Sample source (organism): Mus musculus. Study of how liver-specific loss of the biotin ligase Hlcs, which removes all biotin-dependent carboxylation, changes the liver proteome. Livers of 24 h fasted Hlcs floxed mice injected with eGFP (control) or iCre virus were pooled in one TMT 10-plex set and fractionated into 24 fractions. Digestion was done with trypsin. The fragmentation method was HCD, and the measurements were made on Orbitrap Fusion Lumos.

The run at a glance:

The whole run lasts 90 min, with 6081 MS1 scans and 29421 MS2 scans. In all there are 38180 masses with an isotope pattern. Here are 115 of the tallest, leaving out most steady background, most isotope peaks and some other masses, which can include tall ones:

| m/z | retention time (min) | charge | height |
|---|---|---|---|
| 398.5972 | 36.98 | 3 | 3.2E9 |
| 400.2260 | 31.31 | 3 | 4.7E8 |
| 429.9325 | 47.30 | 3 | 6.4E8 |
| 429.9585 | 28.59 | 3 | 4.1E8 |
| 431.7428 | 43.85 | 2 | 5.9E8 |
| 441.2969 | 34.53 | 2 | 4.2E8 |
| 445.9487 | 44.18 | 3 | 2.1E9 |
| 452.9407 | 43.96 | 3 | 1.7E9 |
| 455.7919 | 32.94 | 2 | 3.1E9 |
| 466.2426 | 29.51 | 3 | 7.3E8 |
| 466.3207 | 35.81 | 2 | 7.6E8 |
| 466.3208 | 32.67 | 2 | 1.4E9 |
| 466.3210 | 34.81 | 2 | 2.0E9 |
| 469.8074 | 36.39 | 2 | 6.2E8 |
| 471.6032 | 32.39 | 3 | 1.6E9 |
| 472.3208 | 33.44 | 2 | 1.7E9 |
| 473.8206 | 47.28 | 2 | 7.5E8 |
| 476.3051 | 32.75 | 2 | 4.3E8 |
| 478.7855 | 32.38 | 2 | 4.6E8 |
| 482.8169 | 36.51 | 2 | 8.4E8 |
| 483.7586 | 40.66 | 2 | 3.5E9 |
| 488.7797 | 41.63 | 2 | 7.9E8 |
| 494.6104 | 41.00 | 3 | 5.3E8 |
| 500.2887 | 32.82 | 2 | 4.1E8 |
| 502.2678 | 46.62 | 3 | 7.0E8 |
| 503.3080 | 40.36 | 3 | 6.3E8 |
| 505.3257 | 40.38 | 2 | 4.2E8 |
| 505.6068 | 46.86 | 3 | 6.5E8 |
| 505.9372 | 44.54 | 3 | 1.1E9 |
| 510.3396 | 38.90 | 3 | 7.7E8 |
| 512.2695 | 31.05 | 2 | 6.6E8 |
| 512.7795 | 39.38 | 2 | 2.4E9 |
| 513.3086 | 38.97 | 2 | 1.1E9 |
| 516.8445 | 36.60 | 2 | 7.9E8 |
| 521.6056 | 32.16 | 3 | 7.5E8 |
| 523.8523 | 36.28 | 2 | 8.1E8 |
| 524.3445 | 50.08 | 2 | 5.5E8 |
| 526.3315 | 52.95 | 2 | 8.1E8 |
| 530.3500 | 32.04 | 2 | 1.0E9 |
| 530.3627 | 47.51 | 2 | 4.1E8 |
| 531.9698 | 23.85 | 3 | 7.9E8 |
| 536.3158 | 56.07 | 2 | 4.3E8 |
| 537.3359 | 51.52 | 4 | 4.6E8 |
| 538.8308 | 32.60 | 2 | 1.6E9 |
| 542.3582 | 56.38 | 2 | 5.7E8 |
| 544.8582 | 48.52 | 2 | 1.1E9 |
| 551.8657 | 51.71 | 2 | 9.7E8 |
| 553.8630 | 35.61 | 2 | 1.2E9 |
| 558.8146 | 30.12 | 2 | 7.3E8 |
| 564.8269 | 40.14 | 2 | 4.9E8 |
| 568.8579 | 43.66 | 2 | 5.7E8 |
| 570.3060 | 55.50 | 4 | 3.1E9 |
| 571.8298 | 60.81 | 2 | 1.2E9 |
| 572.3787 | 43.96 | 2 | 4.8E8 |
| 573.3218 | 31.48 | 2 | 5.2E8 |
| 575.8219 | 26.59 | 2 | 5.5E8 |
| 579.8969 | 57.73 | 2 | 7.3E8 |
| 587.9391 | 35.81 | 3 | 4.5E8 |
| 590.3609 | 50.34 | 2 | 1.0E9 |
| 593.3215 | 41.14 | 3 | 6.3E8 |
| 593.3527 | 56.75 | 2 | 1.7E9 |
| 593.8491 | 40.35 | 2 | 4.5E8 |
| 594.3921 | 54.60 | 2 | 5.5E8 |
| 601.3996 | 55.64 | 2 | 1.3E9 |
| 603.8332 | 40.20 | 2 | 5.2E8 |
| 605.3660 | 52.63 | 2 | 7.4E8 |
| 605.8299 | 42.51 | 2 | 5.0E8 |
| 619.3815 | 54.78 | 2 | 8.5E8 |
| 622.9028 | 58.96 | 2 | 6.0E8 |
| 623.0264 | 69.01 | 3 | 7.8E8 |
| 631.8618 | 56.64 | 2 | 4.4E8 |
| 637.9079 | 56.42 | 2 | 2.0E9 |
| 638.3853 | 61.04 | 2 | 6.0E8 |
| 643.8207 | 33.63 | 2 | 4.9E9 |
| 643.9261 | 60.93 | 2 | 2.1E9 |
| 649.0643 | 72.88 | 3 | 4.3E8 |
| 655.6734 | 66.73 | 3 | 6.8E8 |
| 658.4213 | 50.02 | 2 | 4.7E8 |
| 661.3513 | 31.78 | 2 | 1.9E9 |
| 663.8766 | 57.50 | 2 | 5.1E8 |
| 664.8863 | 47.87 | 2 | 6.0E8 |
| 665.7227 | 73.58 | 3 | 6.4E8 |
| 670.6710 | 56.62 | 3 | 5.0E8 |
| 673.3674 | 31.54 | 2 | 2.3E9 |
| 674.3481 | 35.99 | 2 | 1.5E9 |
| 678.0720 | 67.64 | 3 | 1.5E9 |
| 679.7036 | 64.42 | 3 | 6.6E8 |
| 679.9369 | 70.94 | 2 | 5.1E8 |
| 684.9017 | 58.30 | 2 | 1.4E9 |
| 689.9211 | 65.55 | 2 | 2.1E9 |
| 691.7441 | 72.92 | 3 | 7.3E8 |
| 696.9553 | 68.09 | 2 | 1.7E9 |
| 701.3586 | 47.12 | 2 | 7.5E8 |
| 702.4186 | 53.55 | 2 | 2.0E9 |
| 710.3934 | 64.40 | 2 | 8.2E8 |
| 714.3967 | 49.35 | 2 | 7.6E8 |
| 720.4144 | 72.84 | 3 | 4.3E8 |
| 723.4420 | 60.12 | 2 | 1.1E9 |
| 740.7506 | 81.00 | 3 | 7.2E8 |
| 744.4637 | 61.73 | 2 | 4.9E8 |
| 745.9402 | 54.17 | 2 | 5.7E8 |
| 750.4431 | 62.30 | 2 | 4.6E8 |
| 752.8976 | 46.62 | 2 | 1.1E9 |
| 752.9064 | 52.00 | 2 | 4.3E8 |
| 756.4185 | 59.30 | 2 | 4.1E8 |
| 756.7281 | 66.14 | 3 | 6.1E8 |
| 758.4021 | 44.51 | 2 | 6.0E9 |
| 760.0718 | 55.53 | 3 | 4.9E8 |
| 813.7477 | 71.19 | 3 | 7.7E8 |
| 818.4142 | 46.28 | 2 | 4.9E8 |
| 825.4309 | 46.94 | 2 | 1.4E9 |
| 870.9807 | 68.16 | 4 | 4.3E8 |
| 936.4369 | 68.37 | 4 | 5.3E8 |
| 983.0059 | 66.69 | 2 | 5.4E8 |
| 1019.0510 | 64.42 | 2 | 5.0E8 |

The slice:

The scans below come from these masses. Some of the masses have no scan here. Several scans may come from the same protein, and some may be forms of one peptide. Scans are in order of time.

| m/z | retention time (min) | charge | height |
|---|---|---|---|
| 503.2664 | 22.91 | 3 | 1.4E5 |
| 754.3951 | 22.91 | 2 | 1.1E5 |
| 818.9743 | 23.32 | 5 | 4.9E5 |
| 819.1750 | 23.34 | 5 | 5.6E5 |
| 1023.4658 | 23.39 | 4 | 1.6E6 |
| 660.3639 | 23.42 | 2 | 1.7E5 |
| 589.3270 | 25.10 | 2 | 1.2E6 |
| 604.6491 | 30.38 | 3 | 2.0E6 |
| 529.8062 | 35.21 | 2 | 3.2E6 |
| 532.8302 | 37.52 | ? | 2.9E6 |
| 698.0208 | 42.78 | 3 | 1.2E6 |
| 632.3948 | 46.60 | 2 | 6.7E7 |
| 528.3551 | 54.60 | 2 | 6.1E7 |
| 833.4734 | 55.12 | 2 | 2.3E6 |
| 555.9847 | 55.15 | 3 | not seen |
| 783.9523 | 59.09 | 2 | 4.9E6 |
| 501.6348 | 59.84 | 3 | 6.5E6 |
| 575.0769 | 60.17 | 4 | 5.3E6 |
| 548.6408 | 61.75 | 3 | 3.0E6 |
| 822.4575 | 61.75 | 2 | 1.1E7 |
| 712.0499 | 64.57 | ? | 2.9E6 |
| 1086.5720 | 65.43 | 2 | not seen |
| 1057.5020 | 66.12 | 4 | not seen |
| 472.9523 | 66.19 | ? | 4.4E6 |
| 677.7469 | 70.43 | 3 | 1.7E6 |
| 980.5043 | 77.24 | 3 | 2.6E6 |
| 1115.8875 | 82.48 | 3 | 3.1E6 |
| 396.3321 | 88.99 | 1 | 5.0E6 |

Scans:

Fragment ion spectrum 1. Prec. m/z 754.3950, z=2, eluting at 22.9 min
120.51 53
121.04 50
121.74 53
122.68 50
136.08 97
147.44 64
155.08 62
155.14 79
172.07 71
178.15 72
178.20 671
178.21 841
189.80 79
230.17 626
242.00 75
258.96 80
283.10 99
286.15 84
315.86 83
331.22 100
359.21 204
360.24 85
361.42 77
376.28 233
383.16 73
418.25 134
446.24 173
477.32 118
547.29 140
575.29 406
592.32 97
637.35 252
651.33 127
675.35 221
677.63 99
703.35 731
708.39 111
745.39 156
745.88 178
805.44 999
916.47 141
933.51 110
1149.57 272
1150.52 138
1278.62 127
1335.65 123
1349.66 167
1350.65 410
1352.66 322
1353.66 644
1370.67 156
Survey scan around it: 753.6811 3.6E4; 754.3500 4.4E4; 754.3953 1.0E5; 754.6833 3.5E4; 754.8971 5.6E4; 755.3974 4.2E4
Call: (tmt)-ESEQPAC(cam)TK(tmt)
Estimated confidence: 0.99
Protein: Protein TASOR (Tasor, Q69ZR9)
Interpreted peaks: {"intact tag": 230.17, "a1": 331.22, "b1": 359.21, "y1": 376.28, "a2": 418.25, "b2": 446.24, "y2": 477.32, "a3": 547.29, "b3": 575.29, "y3": 637.35, "a4": 675.35, "b4": 703.35, "y4": 708.39, "parent-H2O++": 745.39, "parent-NH3++": 745.88, "y5": 805.44, "y6-NH3": 916.47, "y6": 933.51, "y8": 1149.57}

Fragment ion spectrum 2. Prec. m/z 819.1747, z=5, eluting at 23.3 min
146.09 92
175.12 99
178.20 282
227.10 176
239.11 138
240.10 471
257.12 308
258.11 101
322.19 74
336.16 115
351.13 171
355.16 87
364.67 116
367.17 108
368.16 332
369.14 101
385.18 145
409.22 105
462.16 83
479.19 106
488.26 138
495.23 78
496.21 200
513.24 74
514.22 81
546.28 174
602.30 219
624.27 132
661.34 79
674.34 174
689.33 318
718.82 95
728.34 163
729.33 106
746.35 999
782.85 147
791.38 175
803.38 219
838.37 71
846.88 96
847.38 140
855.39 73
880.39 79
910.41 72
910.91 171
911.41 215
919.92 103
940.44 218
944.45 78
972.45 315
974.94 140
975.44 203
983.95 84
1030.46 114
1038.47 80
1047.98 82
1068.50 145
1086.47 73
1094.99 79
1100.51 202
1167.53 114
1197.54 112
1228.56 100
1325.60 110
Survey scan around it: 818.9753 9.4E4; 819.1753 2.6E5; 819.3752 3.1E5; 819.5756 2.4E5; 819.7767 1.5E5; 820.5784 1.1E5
Call: (tmt)-EENSGPEQQQQQEQQQQQQQQQEQHEQHSFR isolated at M+1
Estimated confidence: 0.85
Also possible: (tmt)-EENSGPEQQQQQEQQQQQ(deam)QQQQEQHEQHSFR, probability 0.05
Protein: Equilibrative nucleobase transporter 1 (Slc43a3, A2AVZ9)
Interpreted peaks, taking the likeliest candidate: {"y1": 175.12, "int. PE": 227.10, "int. EQ-H2O": 240.10, "int. QQ": 257.12, "int. EQ": 258.11, "y2": 322.19, "int. PEQ": 355.16, "int. QQQ": 385.18, "y3": 409.22, "b2": 488.26, "int. QQQQ": 513.24, "int. EQQQ": 514.22, "y4": 546.28, "b3": 602.30, "a4": 661.34, "y5": 674.34, "b4": 689.33, "y11-NH3++": 718.82, "b5-H2O": 728.34, "b5-NH3": 729.33, "b5": 746.35, "y12-NH3++": 782.85, "y6": 803.38, "y13-NH3++": 846.88, "y13-NH3++ M+1": 847.38, "y13++": 855.39, "y14-H2O++": 910.41, "y14-NH3++": 910.91, "y14-NH3++ M+1": 911.41, "y7": 940.44, "a7": 944.45, "b7": 972.45, "y15-NH3++": 974.94, "y15-NH3++ M+1": 975.44, "y16-H2O++": 1038.47, "y8": 1068.50, "b8": 1100.51, "y9": 1197.54, "b9": 1228.56, "y10": 1325.60}

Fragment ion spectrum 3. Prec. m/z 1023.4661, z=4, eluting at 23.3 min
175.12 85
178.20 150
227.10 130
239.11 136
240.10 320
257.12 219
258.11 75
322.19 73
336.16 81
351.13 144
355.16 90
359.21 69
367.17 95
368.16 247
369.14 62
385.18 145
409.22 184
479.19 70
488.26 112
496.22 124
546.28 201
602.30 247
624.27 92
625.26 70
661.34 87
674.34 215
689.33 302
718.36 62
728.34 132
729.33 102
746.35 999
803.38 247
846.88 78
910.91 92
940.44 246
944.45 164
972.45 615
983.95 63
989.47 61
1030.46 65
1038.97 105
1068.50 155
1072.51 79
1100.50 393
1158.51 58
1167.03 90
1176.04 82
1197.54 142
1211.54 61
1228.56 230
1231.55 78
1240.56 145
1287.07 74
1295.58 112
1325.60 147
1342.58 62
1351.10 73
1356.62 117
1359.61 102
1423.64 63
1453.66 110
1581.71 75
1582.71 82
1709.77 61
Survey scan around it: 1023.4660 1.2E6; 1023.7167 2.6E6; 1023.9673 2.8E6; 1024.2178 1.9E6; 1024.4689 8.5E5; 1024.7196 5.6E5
Call: (tmt)-EENSGPEQQQQQEQQQQQQQQQEQHEQHSFR
Estimated confidence: 0.99
Protein: Equilibrative nucleobase transporter 1 (Slc43a3, A2AVZ9)
Interpreted peaks: {"y1": 175.12, "int. PE": 227.10, "int. EQ-H2O": 240.10, "int. QQ": 257.12, "int. EQ": 258.11, "y2": 322.19, "int. PEQ": 355.16, "b1": 359.21, "int. QQQ": 385.18, "y3": 409.22, "b2": 488.26, "y4": 546.28, "b3": 602.30, "a4": 661.34, "y5": 674.34, "b4": 689.33, "a5": 718.36, "b5-H2O": 728.34, "b5-NH3": 729.33, "b5": 746.35, "y6": 803.38, "y13-NH3++": 846.88, "y14-NH3++": 910.91, "y7": 940.44, "a7": 944.45, "b7": 972.45, "y16-NH3++": 1038.97, "y8": 1068.50, "a8": 1072.51, "b8": 1100.50, "y18-NH3++": 1167.03, "y9": 1197.54, "b9-NH3": 1211.54, "b9": 1228.56, "y19-NH3++": 1231.55, "y20-NH3++": 1295.58, "y10": 1325.60, "b10": 1356.62, "y21-NH3++": 1359.61, "y22-NH3++": 1423.64, "y11": 1453.66, "y12": 1581.71, "y12 M+1": 1582.71, "y13": 1709.77}

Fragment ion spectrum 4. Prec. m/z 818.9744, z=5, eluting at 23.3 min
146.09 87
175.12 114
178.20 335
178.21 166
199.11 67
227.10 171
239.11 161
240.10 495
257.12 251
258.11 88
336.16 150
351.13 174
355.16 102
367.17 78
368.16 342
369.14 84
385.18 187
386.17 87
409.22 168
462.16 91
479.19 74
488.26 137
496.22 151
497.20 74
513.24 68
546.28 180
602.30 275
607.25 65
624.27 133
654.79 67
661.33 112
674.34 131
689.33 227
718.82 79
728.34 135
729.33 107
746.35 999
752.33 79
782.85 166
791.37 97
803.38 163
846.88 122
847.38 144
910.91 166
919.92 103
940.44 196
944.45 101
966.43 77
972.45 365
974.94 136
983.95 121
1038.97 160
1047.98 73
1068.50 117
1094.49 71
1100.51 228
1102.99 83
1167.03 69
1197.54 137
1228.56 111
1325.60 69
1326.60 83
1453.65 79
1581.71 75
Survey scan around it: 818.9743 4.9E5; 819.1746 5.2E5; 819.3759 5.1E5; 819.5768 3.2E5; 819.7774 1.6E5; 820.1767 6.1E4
Same neutral mass as scan 3, at another charge and at about the same time. The peaks in common include scan 3's y5, y6, y7, y8, y9, y10, y11 and y12.
Call: (tmt)-EENSGPEQQQQQEQQQQQQQQQEQHEQHSFR
Estimated confidence: 0.99
Protein: Equilibrative nucleobase transporter 1 (Slc43a3, A2AVZ9)
Interpreted peaks: {"y1": 175.12, "int. PE-CO": 199.11, "int. PE": 227.10, "int. EQ-H2O": 240.10, "int. QQ": 257.12, "int. EQ": 258.11, "int. PEQ": 355.16, "int. EQQ-H2O": 368.16, "int. QQQ": 385.18, "int. EQQ": 386.17, "y3": 409.22, "b2": 488.26, "int. QQQQ": 513.24, "y4": 546.28, "b3": 602.30, "y10-NH3++": 654.79, "a4": 661.33, "y5": 674.34, "b4": 689.33, "y11-NH3++": 718.82, "b5-H2O": 728.34, "b5-NH3": 729.33, "b5": 746.35, "y12-NH3++": 782.85, "y6": 803.38, "y13-NH3++": 846.88, "y13-NH3++ M+1": 847.38, "y14-NH3++": 910.91, "y7": 940.44, "a7": 944.45, "b7": 972.45, "y15-NH3++": 974.94, "y16-NH3++": 1038.97, "y8": 1068.50, "b8": 1100.51, "y17-NH3++": 1102.99, "y18-NH3++": 1167.03, "y9": 1197.54, "b9": 1228.56, "y10": 1325.60, "y10 M+1": 1326.60, "y11": 1453.65, "y12": 1581.71}

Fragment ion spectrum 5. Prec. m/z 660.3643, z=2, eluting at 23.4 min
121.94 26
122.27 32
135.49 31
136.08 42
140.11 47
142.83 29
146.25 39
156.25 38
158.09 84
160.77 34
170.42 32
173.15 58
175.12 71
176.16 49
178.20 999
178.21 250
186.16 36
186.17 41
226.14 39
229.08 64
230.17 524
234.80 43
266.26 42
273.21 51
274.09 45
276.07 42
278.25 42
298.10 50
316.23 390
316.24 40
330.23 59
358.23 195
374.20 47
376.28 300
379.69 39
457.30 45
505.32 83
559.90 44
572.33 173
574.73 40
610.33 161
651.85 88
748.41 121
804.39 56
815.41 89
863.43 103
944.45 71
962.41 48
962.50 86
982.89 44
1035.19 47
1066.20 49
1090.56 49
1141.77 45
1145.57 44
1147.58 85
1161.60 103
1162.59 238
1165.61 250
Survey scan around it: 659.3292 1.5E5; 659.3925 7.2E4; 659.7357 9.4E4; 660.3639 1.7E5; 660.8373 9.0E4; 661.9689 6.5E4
Call: (tmt)-QVDNEEK(tmt)
Estimated confidence: 0.55
Also possible: none of these, probability 0.45
Protein: Nck-associated protein 1-like (Nckap1l, Q8K1X4) (or a close relative), if the peptide is right
Interpreted peaks: {"intact tag": 230.17, "a1": 330.23, "b1": 358.23, "y1": 376.28, "b2": 457.30, "y2": 505.32, "b3": 572.33, "parent-NH3++": 651.85, "y4": 748.41, "b5": 815.41, "y5": 863.43, "b6": 944.45, "y6": 962.50}

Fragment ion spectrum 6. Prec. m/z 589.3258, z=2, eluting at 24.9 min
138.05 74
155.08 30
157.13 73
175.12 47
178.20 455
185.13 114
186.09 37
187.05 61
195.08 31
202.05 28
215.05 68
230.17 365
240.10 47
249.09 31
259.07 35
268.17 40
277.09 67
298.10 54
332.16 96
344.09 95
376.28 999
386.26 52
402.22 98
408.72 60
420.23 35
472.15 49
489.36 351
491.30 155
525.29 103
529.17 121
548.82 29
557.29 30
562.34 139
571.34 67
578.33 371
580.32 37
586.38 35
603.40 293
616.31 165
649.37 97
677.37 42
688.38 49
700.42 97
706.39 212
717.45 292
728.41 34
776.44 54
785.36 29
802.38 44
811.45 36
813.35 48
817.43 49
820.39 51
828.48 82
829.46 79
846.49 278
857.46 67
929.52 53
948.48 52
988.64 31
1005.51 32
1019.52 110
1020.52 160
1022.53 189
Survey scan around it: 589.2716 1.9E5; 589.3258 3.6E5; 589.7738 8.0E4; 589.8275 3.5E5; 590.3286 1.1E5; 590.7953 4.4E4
Call: LAM(ox)ENNIK(tmt)
Estimated confidence: 0.99
Protein: Lipoamide acyltransferase component of branched-chain alpha-keto acid dehydrogenase complex, mitochondrial (Dbt, P53395)
Interpreted peaks: {"a2": 157.13, "b2": 185.13, "intact tag": 230.17, "b3-CH4SO": 268.17, "b3": 332.16, "y1": 376.28, "y2": 489.36, "parent-H2O++": 580.32, "y3-NH3": 586.38, "y3": 603.40, "y4-NH3": 700.42, "y4": 717.45, "b7": 802.38, "y5-H2O": 828.48, "y5-NH3": 829.46, "y5": 846.49, "y6-CH4SO": 929.52}

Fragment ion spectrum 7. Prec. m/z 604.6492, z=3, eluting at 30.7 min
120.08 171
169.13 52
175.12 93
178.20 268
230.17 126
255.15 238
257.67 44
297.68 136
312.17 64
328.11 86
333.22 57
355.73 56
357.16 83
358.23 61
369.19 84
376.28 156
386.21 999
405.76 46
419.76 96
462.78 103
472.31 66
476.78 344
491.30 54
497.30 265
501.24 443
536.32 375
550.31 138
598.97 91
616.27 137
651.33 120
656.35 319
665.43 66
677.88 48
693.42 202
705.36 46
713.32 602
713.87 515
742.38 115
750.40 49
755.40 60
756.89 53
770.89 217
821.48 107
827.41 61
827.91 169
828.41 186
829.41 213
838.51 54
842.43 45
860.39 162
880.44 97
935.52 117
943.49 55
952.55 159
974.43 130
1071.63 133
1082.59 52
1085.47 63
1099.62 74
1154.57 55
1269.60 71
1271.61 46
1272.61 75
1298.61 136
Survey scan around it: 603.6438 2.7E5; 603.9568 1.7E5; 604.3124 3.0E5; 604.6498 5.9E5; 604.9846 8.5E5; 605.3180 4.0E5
Call: (tmt)-QRPVQNFPDDGGPR
Estimated confidence: 0.99
Protein: Homocysteine-responsive endoplasmic reticulum-resident ubiquitin-like domain member 1 protein (Herpud1, Q9JJK5)
Interpreted peaks: {"immonium F": 120.08, "y1": 175.12, "intact tag": 230.17, "y2-NH3": 255.15, "b2++": 257.67, "b3-NH3++": 297.68, "y3-NH3": 312.17, "int. PDD": 328.11, "b4++": 355.73, "y7++": 357.16, "b1": 358.23, "y4-NH3": 369.19, "y4": 386.21, "b5++": 419.76, "b6++": 476.78, "b2-NH3": 497.30, "y5": 501.24, "b7++": 550.31, "parent-NH3+++": 598.97, "y6": 616.27, "b9++": 656.35, "b4-NH3": 693.42, "b10-NH3++": 705.36, "y7": 713.32, "b10++": 713.87, "b11++": 742.38, "b12++": 770.89, "b5-NH3": 821.48, "b5": 838.51, "y8": 860.39, "b6-NH3": 935.52, "b6": 952.55, "y9": 974.43, "a7": 1071.63, "b7-NH3": 1082.59, "y10-NH3": 1085.47, "b7": 1099.62, "y12": 1298.61}

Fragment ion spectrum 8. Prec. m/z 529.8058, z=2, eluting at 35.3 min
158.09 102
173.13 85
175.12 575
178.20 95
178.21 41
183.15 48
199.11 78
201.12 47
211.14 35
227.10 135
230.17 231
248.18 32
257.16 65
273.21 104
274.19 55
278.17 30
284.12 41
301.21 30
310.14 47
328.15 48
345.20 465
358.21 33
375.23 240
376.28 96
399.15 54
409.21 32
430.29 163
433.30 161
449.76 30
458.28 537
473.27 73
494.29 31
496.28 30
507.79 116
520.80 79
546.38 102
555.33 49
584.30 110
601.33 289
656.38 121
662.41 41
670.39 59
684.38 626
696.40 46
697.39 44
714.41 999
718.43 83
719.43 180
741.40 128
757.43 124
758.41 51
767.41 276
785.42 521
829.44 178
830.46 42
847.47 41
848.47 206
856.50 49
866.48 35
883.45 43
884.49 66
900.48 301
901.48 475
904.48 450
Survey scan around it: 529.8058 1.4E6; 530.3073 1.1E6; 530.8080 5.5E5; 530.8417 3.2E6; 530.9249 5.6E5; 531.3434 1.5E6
Call: (tmt)-DLPETVR
Estimated confidence: 0.99
Protein: N-alpha-acetyltransferase 15, NatA auxiliary subunit (Naa15, Q80UM3)
Interpreted peaks: {"y1-NH3": 158.09, "int. TV-CO": 173.13, "y1": 175.12, "int. LP-CO": 183.15, "int. PE-CO": 199.11, "int. TV": 201.12, "int. LP": 211.14, "int. PE": 227.10, "intact tag": 230.17, "y2-NH3": 257.16, "y2": 274.19, "int. PET-H2O": 310.14, "int. PET": 328.15, "b1": 345.20, "y3-NH3": 358.21, "y3": 375.23, "a2": 430.29, "b2": 458.28, "parent-H2O++": 520.80, "b3": 555.33, "y5-NH3": 584.30, "y5": 601.33, "a4": 656.38, "b4": 684.38, "y6-H2O": 696.40, "y6-NH3": 697.39, "y6": 714.41, "a5": 757.43, "b5-H2O": 767.41, "b5": 785.42, "a6": 856.50, "b6-H2O": 866.48, "b6": 884.49}

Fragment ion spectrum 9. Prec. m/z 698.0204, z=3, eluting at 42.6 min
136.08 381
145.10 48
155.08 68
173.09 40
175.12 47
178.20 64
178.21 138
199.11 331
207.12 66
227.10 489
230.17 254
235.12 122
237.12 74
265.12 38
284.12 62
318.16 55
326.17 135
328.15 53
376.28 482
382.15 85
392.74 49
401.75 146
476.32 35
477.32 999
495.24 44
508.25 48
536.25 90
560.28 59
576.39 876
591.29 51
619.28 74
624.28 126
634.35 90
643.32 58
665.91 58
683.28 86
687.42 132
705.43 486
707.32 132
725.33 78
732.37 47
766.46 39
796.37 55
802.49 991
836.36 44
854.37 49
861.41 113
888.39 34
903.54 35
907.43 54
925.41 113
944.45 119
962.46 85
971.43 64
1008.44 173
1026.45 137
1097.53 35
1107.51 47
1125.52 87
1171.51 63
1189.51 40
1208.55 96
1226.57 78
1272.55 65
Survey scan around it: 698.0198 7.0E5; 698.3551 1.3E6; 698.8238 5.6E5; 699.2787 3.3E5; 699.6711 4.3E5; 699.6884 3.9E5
Call: ATEPHM(ox)LETYTPEVTK(tmt)
Estimated confidence: 0.99
Protein: Exportin-7 (Xpo7, Q9EPK7)
Interpreted peaks: {"immonium Y": 136.08, "a2": 145.10, "b2-H2O": 155.08, "b2": 173.09, "int. TP": 199.11, "int. PH-CO": 207.12, "int. EP": 227.10, "intact tag": 230.17, "int. PH": 235.12, "int. TY-CO": 237.12, "int. TY": 265.12, "b3-H2O": 284.12, "int. PEV": 326.17, "int. TEP": 328.15, "y1": 376.28, "int. PHM(ox)": 382.15, "y5-H2O++": 392.74, "y5++": 401.75, "y2": 477.32, "int. PHM(ox)L": 495.24, "a5": 508.25, "b5": 536.25, "y3": 576.39, "b6-CH4SO": 619.28, "int. PHM(ox)LE": 624.28, "b6": 683.28, "y4-H2O": 687.42, "y4": 705.43, "int. PHM(ox)LET": 725.33, "b7-CH4SO": 732.37, "b7": 796.37, "y5": 802.49, "b8-CH4SO": 861.41, "y6": 903.54, "b8": 925.41, "b9-CH4SO": 962.46, "b9-H2O": 1008.44, "b9": 1026.45, "b10-CH4SO": 1125.52, "b10-H2O": 1171.51, "b10": 1189.51, "b11-CH4SO": 1226.57, "b11-H2O": 1272.55}

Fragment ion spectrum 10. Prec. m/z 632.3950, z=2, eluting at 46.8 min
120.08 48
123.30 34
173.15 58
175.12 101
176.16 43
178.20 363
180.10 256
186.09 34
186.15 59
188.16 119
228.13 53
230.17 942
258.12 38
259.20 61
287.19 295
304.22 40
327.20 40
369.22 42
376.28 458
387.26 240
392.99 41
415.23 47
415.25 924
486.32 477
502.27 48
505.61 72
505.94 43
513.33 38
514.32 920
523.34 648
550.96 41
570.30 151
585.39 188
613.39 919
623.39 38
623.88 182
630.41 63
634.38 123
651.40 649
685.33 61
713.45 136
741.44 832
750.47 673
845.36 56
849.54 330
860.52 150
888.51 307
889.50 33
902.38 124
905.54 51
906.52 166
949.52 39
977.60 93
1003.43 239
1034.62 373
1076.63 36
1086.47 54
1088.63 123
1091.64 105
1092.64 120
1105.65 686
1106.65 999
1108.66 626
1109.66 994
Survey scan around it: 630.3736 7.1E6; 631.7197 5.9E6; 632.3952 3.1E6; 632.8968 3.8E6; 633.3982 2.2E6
Call: (tmt)-GQVVQFK(tmt)
Estimated confidence: 0.99
Protein: Lipoamide acyltransferase component of branched-chain alpha-keto acid dehydrogenase complex, mitochondrial (Dbt, P53395)
Interpreted peaks: {"immonium F": 120.08, "int. QV": 228.13, "intact tag": 230.17, "a1": 259.20, "b1": 287.19, "int. QVV": 327.20, "y1": 376.28, "a2": 387.26, "b2": 415.25, "a3": 486.32, "b3": 514.32, "y2": 523.34, "a4": 585.39, "b4": 613.39, "parent-H2O++": 623.39, "parent-NH3++": 623.88, "y3-NH3": 634.38, "y3": 651.40, "a5": 713.45, "b5": 741.44, "y4": 750.47, "y5": 849.54, "a6": 860.52, "b6": 888.51, "y6": 977.60}

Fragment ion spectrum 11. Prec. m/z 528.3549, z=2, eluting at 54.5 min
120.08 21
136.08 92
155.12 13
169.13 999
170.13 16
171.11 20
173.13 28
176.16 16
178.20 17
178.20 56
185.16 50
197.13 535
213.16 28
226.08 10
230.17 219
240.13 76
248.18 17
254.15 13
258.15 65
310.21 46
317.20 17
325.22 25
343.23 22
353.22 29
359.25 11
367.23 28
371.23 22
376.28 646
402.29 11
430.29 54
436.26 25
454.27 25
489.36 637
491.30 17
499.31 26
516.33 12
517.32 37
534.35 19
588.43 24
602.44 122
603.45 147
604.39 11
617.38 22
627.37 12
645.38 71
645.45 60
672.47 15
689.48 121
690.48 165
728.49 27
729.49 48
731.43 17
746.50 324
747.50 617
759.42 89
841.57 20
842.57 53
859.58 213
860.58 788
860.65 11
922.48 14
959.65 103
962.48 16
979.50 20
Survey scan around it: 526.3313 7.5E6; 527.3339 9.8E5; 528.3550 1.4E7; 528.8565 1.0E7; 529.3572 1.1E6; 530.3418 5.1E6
Call: VPGLVTLK(tmt)
Estimated confidence: 0.95
Protein: Protein TASOR (Tasor, Q69ZR9)
Interpreted peaks: {"a2": 169.13, "int. GL": 171.11, "int. LV-CO": 185.16, "b2": 197.13, "int. LV": 213.16, "intact tag": 230.17, "b3": 254.15, "y1-NH3": 359.25, "b4": 367.23, "int. GLVT": 371.23, "y1": 376.28, "y2": 489.36, "y4": 689.48, "y6-H2O": 841.57, "y6": 859.58}

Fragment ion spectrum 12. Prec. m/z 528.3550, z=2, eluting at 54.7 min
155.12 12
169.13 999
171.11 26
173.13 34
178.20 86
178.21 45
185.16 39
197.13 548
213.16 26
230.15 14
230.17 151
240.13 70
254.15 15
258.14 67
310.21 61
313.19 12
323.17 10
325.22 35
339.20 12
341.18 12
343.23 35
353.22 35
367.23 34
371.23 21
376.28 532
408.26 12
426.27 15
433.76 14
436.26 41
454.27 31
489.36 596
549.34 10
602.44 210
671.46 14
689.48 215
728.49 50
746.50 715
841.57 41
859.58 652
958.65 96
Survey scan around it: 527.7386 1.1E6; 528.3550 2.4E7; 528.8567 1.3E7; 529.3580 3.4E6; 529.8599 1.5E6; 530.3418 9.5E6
The same precursor as scan 11 and at about the same time. Shared peaks include scan 11's b2, b3, b4, y1, y2, y4 and y6.
Call: VPGLVTLK(tmt)
Estimated confidence: 0.95
Protein: Protein TASOR (Tasor, Q69ZR9)
Interpreted peaks: {"a2": 169.13, "int. GL": 171.11, "int. LV-CO": 185.16, "b2": 197.13, "int. LV": 213.16, "intact tag": 230.17, "b3": 254.15, "b4": 367.23, "int. GLVT": 371.23, "y1": 376.28, "y2": 489.36, "b6-H2O": 549.34, "y4-H2O": 671.46, "y4": 689.48, "y6-H2O": 841.57, "y6": 859.58}

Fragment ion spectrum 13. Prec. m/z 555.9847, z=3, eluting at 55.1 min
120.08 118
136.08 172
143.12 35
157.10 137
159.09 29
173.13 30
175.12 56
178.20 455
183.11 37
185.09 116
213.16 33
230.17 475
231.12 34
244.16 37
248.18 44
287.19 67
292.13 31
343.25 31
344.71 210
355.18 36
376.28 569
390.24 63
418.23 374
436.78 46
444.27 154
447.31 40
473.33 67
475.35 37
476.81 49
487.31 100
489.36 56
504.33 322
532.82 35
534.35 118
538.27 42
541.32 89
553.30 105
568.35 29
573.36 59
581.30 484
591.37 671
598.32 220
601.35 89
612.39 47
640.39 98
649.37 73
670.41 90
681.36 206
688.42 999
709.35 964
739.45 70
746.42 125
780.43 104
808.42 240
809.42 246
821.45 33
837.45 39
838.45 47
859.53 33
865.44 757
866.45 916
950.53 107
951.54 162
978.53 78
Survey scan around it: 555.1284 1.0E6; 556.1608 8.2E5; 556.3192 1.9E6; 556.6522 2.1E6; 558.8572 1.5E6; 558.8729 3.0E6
Call: (tmt)-GMYQVGLPSQK(tmt)
Estimated confidence: 0.99
Protein: UDP-N-acetylhexosamine pyrophosphorylase-like protein 1 (Uap1l1, Q3TW96)
Interpreted peaks: {"immonium Y": 136.08, "int. VG": 157.10, "int. PS": 185.09, "intact tag": 230.17, "y2-NH3++": 244.16, "b1": 287.19, "int. YQ": 292.13, "y4++": 344.71, "y1": 376.28, "a2": 390.24, "b2": 418.23, "y2-NH3": 487.31, "y2": 504.33, "a3": 553.30, "y3-H2O": 573.36, "b3": 581.30, "y3": 591.37, "y4-H2O": 670.41, "a4": 681.36, "y4": 688.42, "b4": 709.35, "a5": 780.43, "b5": 808.42, "b5 M+1": 809.42, "a6": 837.45, "b6": 865.44, "a7": 950.53, "b7": 978.53}

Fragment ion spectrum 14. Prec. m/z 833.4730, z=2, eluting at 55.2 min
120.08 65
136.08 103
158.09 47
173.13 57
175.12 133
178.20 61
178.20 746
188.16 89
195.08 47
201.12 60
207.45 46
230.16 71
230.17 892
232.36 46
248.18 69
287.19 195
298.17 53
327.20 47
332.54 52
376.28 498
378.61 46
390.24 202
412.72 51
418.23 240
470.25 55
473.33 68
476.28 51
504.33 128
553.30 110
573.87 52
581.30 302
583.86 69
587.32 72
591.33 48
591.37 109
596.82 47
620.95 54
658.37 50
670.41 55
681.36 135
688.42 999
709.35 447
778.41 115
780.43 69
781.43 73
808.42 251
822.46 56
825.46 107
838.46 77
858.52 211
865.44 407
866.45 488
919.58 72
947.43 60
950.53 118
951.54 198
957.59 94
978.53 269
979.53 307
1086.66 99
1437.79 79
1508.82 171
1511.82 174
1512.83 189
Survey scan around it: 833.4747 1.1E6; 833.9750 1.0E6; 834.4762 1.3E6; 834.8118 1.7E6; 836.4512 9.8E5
Same neutral mass as scan 13, at another charge and at about the same time. Recurring here: that scan's b4, b5, b6, b7, y1, y2, y3 and y4.
Call: (tmt)-GMYQVGLPSQK(tmt)
Estimated confidence: 0.99
Protein: UDP-N-acetylhexosamine pyrophosphorylase-like protein 1 (Uap1l1, Q3TW96)
Interpreted peaks: {"immonium Y": 136.08, "intact tag": 230.17, "b1": 287.19, "int. LPS": 298.17, "y1": 376.28, "a2": 390.24, "b2": 418.23, "y2": 504.33, "a3": 553.30, "b3": 581.30, "y3": 591.37, "y4-H2O": 670.41, "a4": 681.36, "y4": 688.42, "b4": 709.35, "a5": 780.43, "b5": 808.42, "y6": 858.52, "b6": 865.44, "a7": 950.53, "y7": 957.59, "b7": 978.53, "b7 M+1": 979.53}

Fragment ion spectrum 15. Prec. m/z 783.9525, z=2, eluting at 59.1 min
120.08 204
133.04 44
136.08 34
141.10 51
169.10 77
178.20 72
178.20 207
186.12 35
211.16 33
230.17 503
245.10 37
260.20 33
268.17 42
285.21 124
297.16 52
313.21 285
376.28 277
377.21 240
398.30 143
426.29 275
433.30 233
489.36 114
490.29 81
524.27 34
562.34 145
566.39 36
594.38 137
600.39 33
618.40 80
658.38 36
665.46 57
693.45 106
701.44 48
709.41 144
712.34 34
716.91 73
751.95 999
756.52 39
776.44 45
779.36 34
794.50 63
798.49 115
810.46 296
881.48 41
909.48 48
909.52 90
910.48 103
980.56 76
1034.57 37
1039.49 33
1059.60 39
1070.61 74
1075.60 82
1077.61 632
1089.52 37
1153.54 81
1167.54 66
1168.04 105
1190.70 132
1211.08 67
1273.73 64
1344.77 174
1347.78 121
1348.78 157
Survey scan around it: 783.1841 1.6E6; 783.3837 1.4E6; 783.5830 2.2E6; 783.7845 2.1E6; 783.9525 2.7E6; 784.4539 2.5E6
Call: (tmt)-M(ox)LPAVTFEGK(tmt)
Estimated confidence: 0.99
Protein: UDP-N-acetylhexosamine pyrophosphorylase-like protein 1 (Uap1l1, Q3TW96)
Interpreted peaks: {"immonium F": 120.08, "intact tag": 230.17, "int. PAV": 268.17, "y1": 376.28, "b1": 377.21, "b2-CH4SO": 426.29, "y2": 433.30, "b2": 490.29, "y3": 562.34, "b4-CH4SO": 594.38, "b4": 658.38, "b5-CH4SO": 693.45, "y4": 709.41, "parent-CH4SO++": 751.95, "b6-CH4SO": 794.50, "y5": 810.46, "y6": 909.52, "y7": 980.56, "y8-H2O": 1059.60, "b8-CH4SO": 1070.61, "y8": 1077.61, "y9": 1190.70}

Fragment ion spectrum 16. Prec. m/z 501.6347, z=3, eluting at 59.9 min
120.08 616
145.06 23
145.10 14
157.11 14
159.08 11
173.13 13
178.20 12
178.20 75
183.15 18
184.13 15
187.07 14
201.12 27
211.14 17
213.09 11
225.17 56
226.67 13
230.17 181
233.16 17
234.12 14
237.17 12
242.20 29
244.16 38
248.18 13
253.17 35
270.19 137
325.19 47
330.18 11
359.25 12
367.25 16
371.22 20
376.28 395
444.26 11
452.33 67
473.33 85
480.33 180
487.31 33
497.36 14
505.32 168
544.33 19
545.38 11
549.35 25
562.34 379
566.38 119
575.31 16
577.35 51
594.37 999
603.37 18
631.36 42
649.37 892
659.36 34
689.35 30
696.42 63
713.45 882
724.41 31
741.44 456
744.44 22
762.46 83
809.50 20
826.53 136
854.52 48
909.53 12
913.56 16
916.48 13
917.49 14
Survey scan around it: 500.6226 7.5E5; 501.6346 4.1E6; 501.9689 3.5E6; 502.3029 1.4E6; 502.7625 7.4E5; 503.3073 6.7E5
Call: RLPLNFLSGEK(tmt)
Estimated confidence: 0.99
Protein: N-alpha-acetyltransferase 15, NatA auxiliary subunit (Naa15, Q80UM3)
Interpreted peaks: {"immonium F": 120.08, "int. SG": 145.06, "int. GE-CO": 159.08, "int. LS-CO": 173.13, "int. LP-CO": 183.15, "b3++": 184.13, "int. GE": 187.07, "int. LS": 201.12, "int. LP": 211.14, "intact tag": 230.17, "a2": 242.20, "y2-H2O++": 244.16, "y2++": 253.17, "b2": 270.19, "y4++": 325.19, "y1-NH3": 359.25, "b3": 367.25, "b6++": 371.22, "y1": 376.28, "a4": 452.33, "b4": 480.33, "y2-H2O": 487.31, "y2": 505.32, "y3-H2O": 544.33, "y3": 562.34, "a5": 566.38, "b5-NH3": 577.35, "b5": 594.37, "y4-H2O": 631.36, "y4": 649.37, "a6": 713.45, "b6-NH3": 724.41, "b6": 741.44, "y5-H2O": 744.44, "y5": 762.46, "a7": 826.53, "b7": 854.52, "y6": 909.53}

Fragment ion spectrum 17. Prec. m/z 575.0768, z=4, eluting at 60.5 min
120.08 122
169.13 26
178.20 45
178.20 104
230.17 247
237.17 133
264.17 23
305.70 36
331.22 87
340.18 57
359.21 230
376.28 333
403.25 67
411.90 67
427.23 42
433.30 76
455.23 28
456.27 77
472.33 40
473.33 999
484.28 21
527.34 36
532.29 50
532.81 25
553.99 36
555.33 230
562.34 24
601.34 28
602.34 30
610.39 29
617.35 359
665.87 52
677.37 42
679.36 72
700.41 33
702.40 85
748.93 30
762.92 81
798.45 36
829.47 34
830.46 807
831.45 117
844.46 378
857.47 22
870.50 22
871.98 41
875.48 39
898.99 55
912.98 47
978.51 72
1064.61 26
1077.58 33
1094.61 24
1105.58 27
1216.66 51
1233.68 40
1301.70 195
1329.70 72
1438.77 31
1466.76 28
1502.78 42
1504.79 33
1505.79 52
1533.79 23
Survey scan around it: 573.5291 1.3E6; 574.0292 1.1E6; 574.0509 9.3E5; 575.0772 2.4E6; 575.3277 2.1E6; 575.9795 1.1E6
Call: (tmt)-EPVFEFVRPPPYHPK(tmt)
Estimated confidence: 0.99
Protein: Large ribosomal subunit protein mL38 (Mrpl38, Q8K2M0)
Interpreted peaks: {"immonium F": 120.08, "intact tag": 230.17, "y2++": 237.17, "y3++": 305.70, "a1": 331.22, "b1": 359.21, "y1": 376.28, "int. FVR": 403.25, "int. PPPY": 455.23, "b2": 456.27, "y2": 473.33, "y6++": 484.28, "a3": 527.34, "int. EFVR": 532.29, "y7++": 532.81, "b3": 555.33, "y8-NH3++": 602.34, "y3": 610.39, "b8++": 617.35, "b9++": 665.87, "b4": 702.40, "b11++": 762.92, "y11++": 798.45, "b5": 831.45, "b12++": 844.46, "y5": 870.50, "y12++": 871.98, "b13++": 912.98, "b6": 978.51, "y7": 1064.61, "b7": 1077.58, "b8-NH3": 1216.66, "b8": 1233.68}

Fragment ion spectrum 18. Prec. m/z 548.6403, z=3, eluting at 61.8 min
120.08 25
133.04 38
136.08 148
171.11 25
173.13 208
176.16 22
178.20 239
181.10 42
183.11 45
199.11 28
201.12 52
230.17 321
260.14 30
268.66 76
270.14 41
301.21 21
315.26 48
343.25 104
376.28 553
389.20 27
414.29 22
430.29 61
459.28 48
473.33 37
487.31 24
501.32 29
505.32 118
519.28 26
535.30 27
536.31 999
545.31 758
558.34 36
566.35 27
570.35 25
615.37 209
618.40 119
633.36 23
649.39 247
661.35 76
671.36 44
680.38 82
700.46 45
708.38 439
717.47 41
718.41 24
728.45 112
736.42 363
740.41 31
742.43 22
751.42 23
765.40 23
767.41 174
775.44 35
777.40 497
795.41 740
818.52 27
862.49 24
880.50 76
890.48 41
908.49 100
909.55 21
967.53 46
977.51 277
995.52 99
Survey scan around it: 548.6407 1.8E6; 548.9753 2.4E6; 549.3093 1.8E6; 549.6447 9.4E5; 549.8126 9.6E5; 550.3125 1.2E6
Call: (tmt)-LSDYSLSLC(cam)K(tmt)
Estimated confidence: 0.99
Protein: UDP-glucuronosyltransferase (Ugt2b35, Q8BJL9)
Interpreted peaks: {"immonium C(cam)": 133.04, "immonium Y": 136.08, "int. SL-CO": 173.13, "int. SL-H2O": 183.11, "int. SL": 201.12, "intact tag": 230.17, "y2-NH3++": 260.14, "y2++": 268.66, "a1": 315.26, "b1": 343.25, "y1": 376.28, "b2": 430.29, "y2-NH3": 519.28, "y2": 536.31, "b3": 545.31, "y3": 649.39, "a4": 680.38, "b4": 708.38, "y4-H2O": 718.41, "y4": 736.42, "a5": 767.41, "b5-H2O": 777.40, "b5": 795.41, "a6": 880.50, "b6-H2O": 890.48, "b6": 908.49, "a7": 967.53, "b7-H2O": 977.51, "b7": 995.52}

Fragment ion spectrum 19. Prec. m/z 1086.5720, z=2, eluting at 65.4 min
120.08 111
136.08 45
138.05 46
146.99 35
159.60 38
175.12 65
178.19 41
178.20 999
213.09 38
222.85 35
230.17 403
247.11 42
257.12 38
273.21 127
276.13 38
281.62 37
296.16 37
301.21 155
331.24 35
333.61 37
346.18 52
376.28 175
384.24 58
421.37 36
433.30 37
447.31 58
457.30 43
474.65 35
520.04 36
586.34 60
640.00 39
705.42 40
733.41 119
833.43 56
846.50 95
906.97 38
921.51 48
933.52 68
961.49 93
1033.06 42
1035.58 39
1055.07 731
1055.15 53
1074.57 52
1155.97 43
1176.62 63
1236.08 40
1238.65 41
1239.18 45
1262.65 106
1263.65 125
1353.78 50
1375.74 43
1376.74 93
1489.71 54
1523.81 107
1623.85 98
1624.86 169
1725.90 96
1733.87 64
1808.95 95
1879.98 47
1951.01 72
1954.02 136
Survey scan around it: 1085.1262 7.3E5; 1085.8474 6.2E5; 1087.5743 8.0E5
Call: (tmt)-AM(ox)TTFLSTLGAQC(cam)VIASR
Estimated confidence: 0.90
Protein: 2,4-dienoyl-CoA reductase [(3E)-enoyl-CoA-producing], mitochondrial (Decr1, Q9CQ62)
Interpreted peaks: {"immonium F": 120.08, "y1": 175.12, "intact tag": 230.17, "a1": 273.21, "b1": 301.21, "b2-CH4SO": 384.24, "b4-CH4SO": 586.34, "b5-CH4SO": 733.41, "y7": 833.43, "b6-CH4SO": 846.50, "b7-CH4SO": 933.52, "y9": 961.49, "y10": 1074.57, "y12": 1262.65, "y12 M+1": 1263.65, "y13": 1375.74, "y15": 1623.85, "y15 M+1": 1624.86}

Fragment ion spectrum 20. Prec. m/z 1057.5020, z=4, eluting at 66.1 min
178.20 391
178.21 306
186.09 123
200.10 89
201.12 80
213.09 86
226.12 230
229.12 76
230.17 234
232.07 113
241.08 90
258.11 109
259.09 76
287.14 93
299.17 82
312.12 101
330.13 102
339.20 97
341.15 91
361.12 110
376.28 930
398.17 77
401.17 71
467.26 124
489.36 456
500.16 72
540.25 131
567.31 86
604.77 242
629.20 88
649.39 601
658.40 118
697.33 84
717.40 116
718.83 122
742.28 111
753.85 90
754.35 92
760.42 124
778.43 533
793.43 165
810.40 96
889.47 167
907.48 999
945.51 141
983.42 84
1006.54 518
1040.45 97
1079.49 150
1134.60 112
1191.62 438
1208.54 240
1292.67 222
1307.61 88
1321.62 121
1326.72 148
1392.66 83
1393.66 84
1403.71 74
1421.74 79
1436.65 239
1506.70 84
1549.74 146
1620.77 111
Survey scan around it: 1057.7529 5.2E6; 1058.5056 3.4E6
Call: LDPQLQLHC(cam)SDEIANLC(cam)AEEAAAQEQTGQVEEC(cam)LK(tmt)
Estimated confidence: 0.90
Protein: Golgi apparatus protein 1 (Glg1, Q61543)
Interpreted peaks: {"int. AN": 186.09, "int. AQ": 200.10, "a2": 201.12, "int. DP": 213.09, "int. PQ": 226.12, "b2": 229.12, "intact tag": 230.17, "int. C(cam)A": 232.07, "int. EE-H2O": 241.08, "int. QE": 258.11, "int. EE": 259.09, "int. QTG": 287.14, "int. IAN": 299.17, "int. AEE-H2O": 312.12, "int. AEE": 330.13, "int. PQL": 339.20, "int. DPQ": 341.15, "int. C(cam)AE": 361.12, "y1": 376.28, "int. AEEA": 401.17, "int. PQLQ": 467.26, "y2": 489.36, "int. HC(cam)SD": 500.16, "b5": 567.31, "y3": 649.39, "int. PQLQLH": 717.40, "b12++": 718.83, "y4-H2O": 760.42, "y4": 778.43, "y5-H2O": 889.47, "y5": 907.48, "b8": 945.51, "y6": 1006.54, "y7": 1134.60, "y8": 1191.62, "y9": 1292.67, "b11": 1307.61, "y10-NH3": 1403.71, "b12": 1436.65, "b13": 1549.74, "b14": 1620.77}

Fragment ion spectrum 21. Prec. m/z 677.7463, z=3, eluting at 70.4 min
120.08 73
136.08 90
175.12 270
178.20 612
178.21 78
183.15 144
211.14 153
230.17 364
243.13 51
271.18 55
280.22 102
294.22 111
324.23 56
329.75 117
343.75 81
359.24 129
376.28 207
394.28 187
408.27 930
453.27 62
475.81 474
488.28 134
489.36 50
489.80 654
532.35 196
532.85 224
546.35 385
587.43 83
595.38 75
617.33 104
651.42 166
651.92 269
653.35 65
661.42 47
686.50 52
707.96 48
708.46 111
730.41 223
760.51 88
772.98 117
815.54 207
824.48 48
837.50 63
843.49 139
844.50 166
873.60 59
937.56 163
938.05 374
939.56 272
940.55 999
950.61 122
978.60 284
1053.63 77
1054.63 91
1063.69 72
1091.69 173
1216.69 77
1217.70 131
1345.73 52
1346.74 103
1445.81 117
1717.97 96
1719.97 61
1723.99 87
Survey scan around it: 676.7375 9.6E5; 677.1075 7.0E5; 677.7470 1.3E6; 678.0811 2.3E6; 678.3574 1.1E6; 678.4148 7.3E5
Call: (tmt)-K(tmt)VEYIPLLEEALR
Estimated confidence: 0.99
Protein: Acyl-CoA synthetase short-chain family member 3, mitochondrial (Acss3, Q14DH7)
Interpreted peaks: {"immonium Y": 136.08, "y1": 175.12, "int. IP-CO": 183.15, "int. IP": 211.14, "intact tag": 230.17, "int. LE": 243.13, "y2-NH3": 271.18, "b1++": 294.22, "int. IPL": 324.23, "b2++": 343.75, "y3": 359.24, "b3++": 408.27, "int. PLLE": 453.27, "y4": 488.28, "b4++": 489.80, "b5++": 546.35, "b1": 587.43, "y5": 617.33, "b7++": 651.42, "int. PLLEEA": 653.35, "b2": 686.50, "b8++": 707.96, "y6": 730.41, "b3": 815.54, "y7": 843.49, "y8": 940.55, "a4": 950.61, "b4": 978.60, "y9": 1053.63, "y9 M+1": 1054.63, "a5": 1063.69, "b5": 1091.69, "y10": 1216.69, "y11": 1345.73}

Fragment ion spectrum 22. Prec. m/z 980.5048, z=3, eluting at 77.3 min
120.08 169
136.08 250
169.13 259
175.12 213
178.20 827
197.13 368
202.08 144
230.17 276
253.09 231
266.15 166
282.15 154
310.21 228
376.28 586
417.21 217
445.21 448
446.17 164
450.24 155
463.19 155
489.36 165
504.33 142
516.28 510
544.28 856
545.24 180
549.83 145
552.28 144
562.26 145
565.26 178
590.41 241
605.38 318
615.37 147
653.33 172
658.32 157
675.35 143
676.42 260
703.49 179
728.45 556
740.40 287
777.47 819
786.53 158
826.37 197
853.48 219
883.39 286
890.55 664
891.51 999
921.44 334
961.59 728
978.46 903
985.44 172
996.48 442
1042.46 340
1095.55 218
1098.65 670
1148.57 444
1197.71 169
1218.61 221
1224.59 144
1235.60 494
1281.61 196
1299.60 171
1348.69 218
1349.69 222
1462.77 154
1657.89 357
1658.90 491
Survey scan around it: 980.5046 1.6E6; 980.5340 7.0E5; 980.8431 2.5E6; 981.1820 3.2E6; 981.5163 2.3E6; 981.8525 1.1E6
Call: NSGGFVLPPSYVPVILSGLGGQM(ox)TFTER
Estimated confidence: 0.90
Protein: UDP-glucuronosyltransferase (Ugt2b35, Q8BJL9)
Interpreted peaks: {"immonium F": 120.08, "immonium Y": 136.08, "y1": 175.12, "b2": 202.08, "b5-NH3": 446.17, "b5": 463.19, "b6-NH3": 545.24, "y4": 552.28, "b6": 562.26, "y5": 653.33, "b7-NH3": 658.32, "b7": 675.35, "y8-CH4SO": 921.44, "y9-CH4SO": 978.46, "y8": 985.44, "y9": 1042.46, "y11-CH4SO": 1148.57, "b12": 1218.61, "y12-CH4SO": 1235.60, "y12": 1299.60, "y13-CH4SO": 1348.69, "y13-CH4SO M+1": 1349.69, "y16-CH4SO": 1657.89, "y16-CH4SO M+1": 1658.90}

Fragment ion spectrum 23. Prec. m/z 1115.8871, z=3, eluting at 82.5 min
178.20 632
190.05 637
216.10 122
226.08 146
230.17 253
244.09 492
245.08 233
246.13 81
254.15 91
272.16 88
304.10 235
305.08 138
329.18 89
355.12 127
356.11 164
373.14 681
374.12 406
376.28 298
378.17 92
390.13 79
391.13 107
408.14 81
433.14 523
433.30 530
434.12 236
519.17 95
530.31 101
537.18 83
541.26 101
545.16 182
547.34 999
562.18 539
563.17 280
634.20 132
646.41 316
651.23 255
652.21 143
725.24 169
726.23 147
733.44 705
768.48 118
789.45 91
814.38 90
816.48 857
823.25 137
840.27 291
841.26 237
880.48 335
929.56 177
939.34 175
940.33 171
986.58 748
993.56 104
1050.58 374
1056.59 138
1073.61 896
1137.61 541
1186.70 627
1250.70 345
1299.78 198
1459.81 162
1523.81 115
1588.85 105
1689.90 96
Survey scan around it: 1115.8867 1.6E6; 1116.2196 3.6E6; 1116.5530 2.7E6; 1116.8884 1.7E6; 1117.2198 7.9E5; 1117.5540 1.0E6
Call: (ac)-M(ox)NEEYDVIVLGTGLTEC(cam)ILSGIM(ox)SVNGK(tmt)
Estimated confidence: 0.99
Protein: Rab GDP dissociation inhibitor beta (Gdi2, Q61598)
Interpreted peaks: {"b1": 190.05, "int. GTG": 216.10, "int. NE-H2O": 226.08, "intact tag": 230.17, "int. NE": 244.09, "int. LGT-H2O": 254.15, "int. LGT": 272.16, "b2": 304.10, "int. LGTG": 329.18, "int. NEE-H2O": 355.12, "int. NEE": 373.14, "y1": 376.28, "int. YDV": 378.17, "int. EYD-H2O": 390.13, "int. TEC(cam)": 391.13, "int. EYD": 408.14, "b3": 433.14, "y2": 433.30, "y3-NH3": 530.31, "int. EEYD": 537.18, "b4-NH3": 545.16, "y3": 547.34, "b4": 562.18, "y4": 646.41, "b5": 725.24, "y5": 733.44, "y6-CH4SO": 816.48, "b6-NH3": 823.25, "b6": 840.27, "y6": 880.48, "y7-CH4SO": 929.56, "b7": 939.34, "y8-CH4SO": 986.58, "y7": 993.56, "y8": 1050.58, "y9-CH4SO": 1073.61, "y9": 1137.61, "y10-CH4SO": 1186.70, "y10": 1250.70, "y11-CH4SO": 1299.78, "y12-CH4SO": 1459.81, "y12": 1523.81, "y13-CH4SO": 1588.85, "y14-CH4SO": 1689.90}

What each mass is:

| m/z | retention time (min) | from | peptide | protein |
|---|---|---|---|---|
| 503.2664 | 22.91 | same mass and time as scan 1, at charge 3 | (tmt)-ESEQPAC(cam)TK(tmt) | Tasor |
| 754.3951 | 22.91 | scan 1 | (tmt)-ESEQPAC(cam)TK(tmt) | Tasor |
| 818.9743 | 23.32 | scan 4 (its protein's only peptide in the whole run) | (tmt)-EENSGPEQQQQQEQQQQQQQQQEQHEQHSFR | Slc43a3 (rests on one peptide) |
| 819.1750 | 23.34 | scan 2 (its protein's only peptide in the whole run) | (tmt)-EENSGPEQQQQQEQQQQQQQQQEQHEQHSFR isolated at M+1 | Slc43a3 (rests on one peptide) |
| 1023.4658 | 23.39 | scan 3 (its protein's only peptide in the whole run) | (tmt)-EENSGPEQQQQQEQQQQQQQQQEQHEQHSFR | Slc43a3 (rests on one peptide) |
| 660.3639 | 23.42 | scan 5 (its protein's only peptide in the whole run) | (tmt)-QVDNEEK(tmt) (uncertain) | Nckap1l (or a close relative), if the peptide is right (rests on one peptide) |
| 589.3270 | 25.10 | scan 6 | LAM(ox)ENNIK(tmt) | Dbt |
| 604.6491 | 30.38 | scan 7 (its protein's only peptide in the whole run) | (tmt)-QRPVQNFPDDGGPR | Herpud1 (rests on one peptide) |
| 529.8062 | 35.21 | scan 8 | (tmt)-DLPETVR | Naa15 |
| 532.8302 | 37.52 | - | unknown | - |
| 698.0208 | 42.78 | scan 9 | ATEPHM(ox)LETYTPEVTK(tmt) | Xpo7 |
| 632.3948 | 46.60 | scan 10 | (tmt)-GQVVQFK(tmt) | Dbt |
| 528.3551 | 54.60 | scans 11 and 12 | VPGLVTLK(tmt) | Tasor |
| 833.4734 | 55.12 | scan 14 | (tmt)-GMYQVGLPSQK(tmt) | Uap1l1 |
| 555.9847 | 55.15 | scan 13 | (tmt)-GMYQVGLPSQK(tmt) | Uap1l1 |
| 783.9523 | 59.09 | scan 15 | (tmt)-M(ox)LPAVTFEGK(tmt) | Uap1l1 |
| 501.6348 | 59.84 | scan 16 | RLPLNFLSGEK(tmt) | Naa15 |
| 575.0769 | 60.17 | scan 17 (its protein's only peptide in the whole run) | (tmt)-EPVFEFVRPPPYHPK(tmt) | Mrpl38 (rests on one peptide) |
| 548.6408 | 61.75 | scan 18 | (tmt)-LSDYSLSLC(cam)K(tmt) | Ugt2b35 |
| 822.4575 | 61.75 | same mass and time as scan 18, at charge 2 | (tmt)-LSDYSLSLC(cam)K(tmt) | Ugt2b35 |
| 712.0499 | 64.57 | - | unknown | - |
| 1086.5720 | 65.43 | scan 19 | (tmt)-AM(ox)TTFLSTLGAQC(cam)VIASR | Decr1 |
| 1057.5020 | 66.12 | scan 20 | LDPQLQLHC(cam)SDEIANLC(cam)AEEAAAQEQTGQVEEC(cam)LK(tmt) | Glg1 |
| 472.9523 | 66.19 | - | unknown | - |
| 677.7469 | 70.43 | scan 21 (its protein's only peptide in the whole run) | (tmt)-K(tmt)VEYIPLLEEALR | Acss3 (rests on one peptide) |
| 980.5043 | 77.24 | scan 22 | NSGGFVLPPSYVPVILSGLGGQM(ox)TFTER | Ugt2b35 |
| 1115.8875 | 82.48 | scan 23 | (ac)-M(ox)NEEYDVIVLGTGLTEC(cam)ILSGIM(ox)SVNGK(tmt) | Gdi2 |
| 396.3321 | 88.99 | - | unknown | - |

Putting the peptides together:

- Scans 1, 11 and 12: 2 peptides of Protein TASOR (Tasor, Q69ZR9). These scans cover residues 817-825 and 1246-1253 of its 1610 residues.
- Scans 6 and 10: 2 peptides of Lipoamide acyltransferase component of branched-chain alpha-keto acid dehydrogenase complex, mitochondrial (Dbt, P53395). These scans cover residues 62-68 and 180-187 of its 482 residues.
- Scans 8 and 16: 2 peptides of N-alpha-acetyltransferase 15, NatA auxiliary subunit (Naa15, Q80UM3). These scans cover residues 295-305 and 724-730 of its 865 residues.
- Scans 13, 14 and 15: 2 peptides of UDP-N-acetylhexosamine pyrophosphorylase-like protein 1 (Uap1l1, Q3TW96). These scans cover residues 126-136 and 201-210 of its 507 residues.
- Scans 18 and 22: 2 peptides of UDP-glucuronosyltransferase (Ugt2b35, Q8BJL9). These scans cover residues 119-128 and 183-210 of its 529 residues.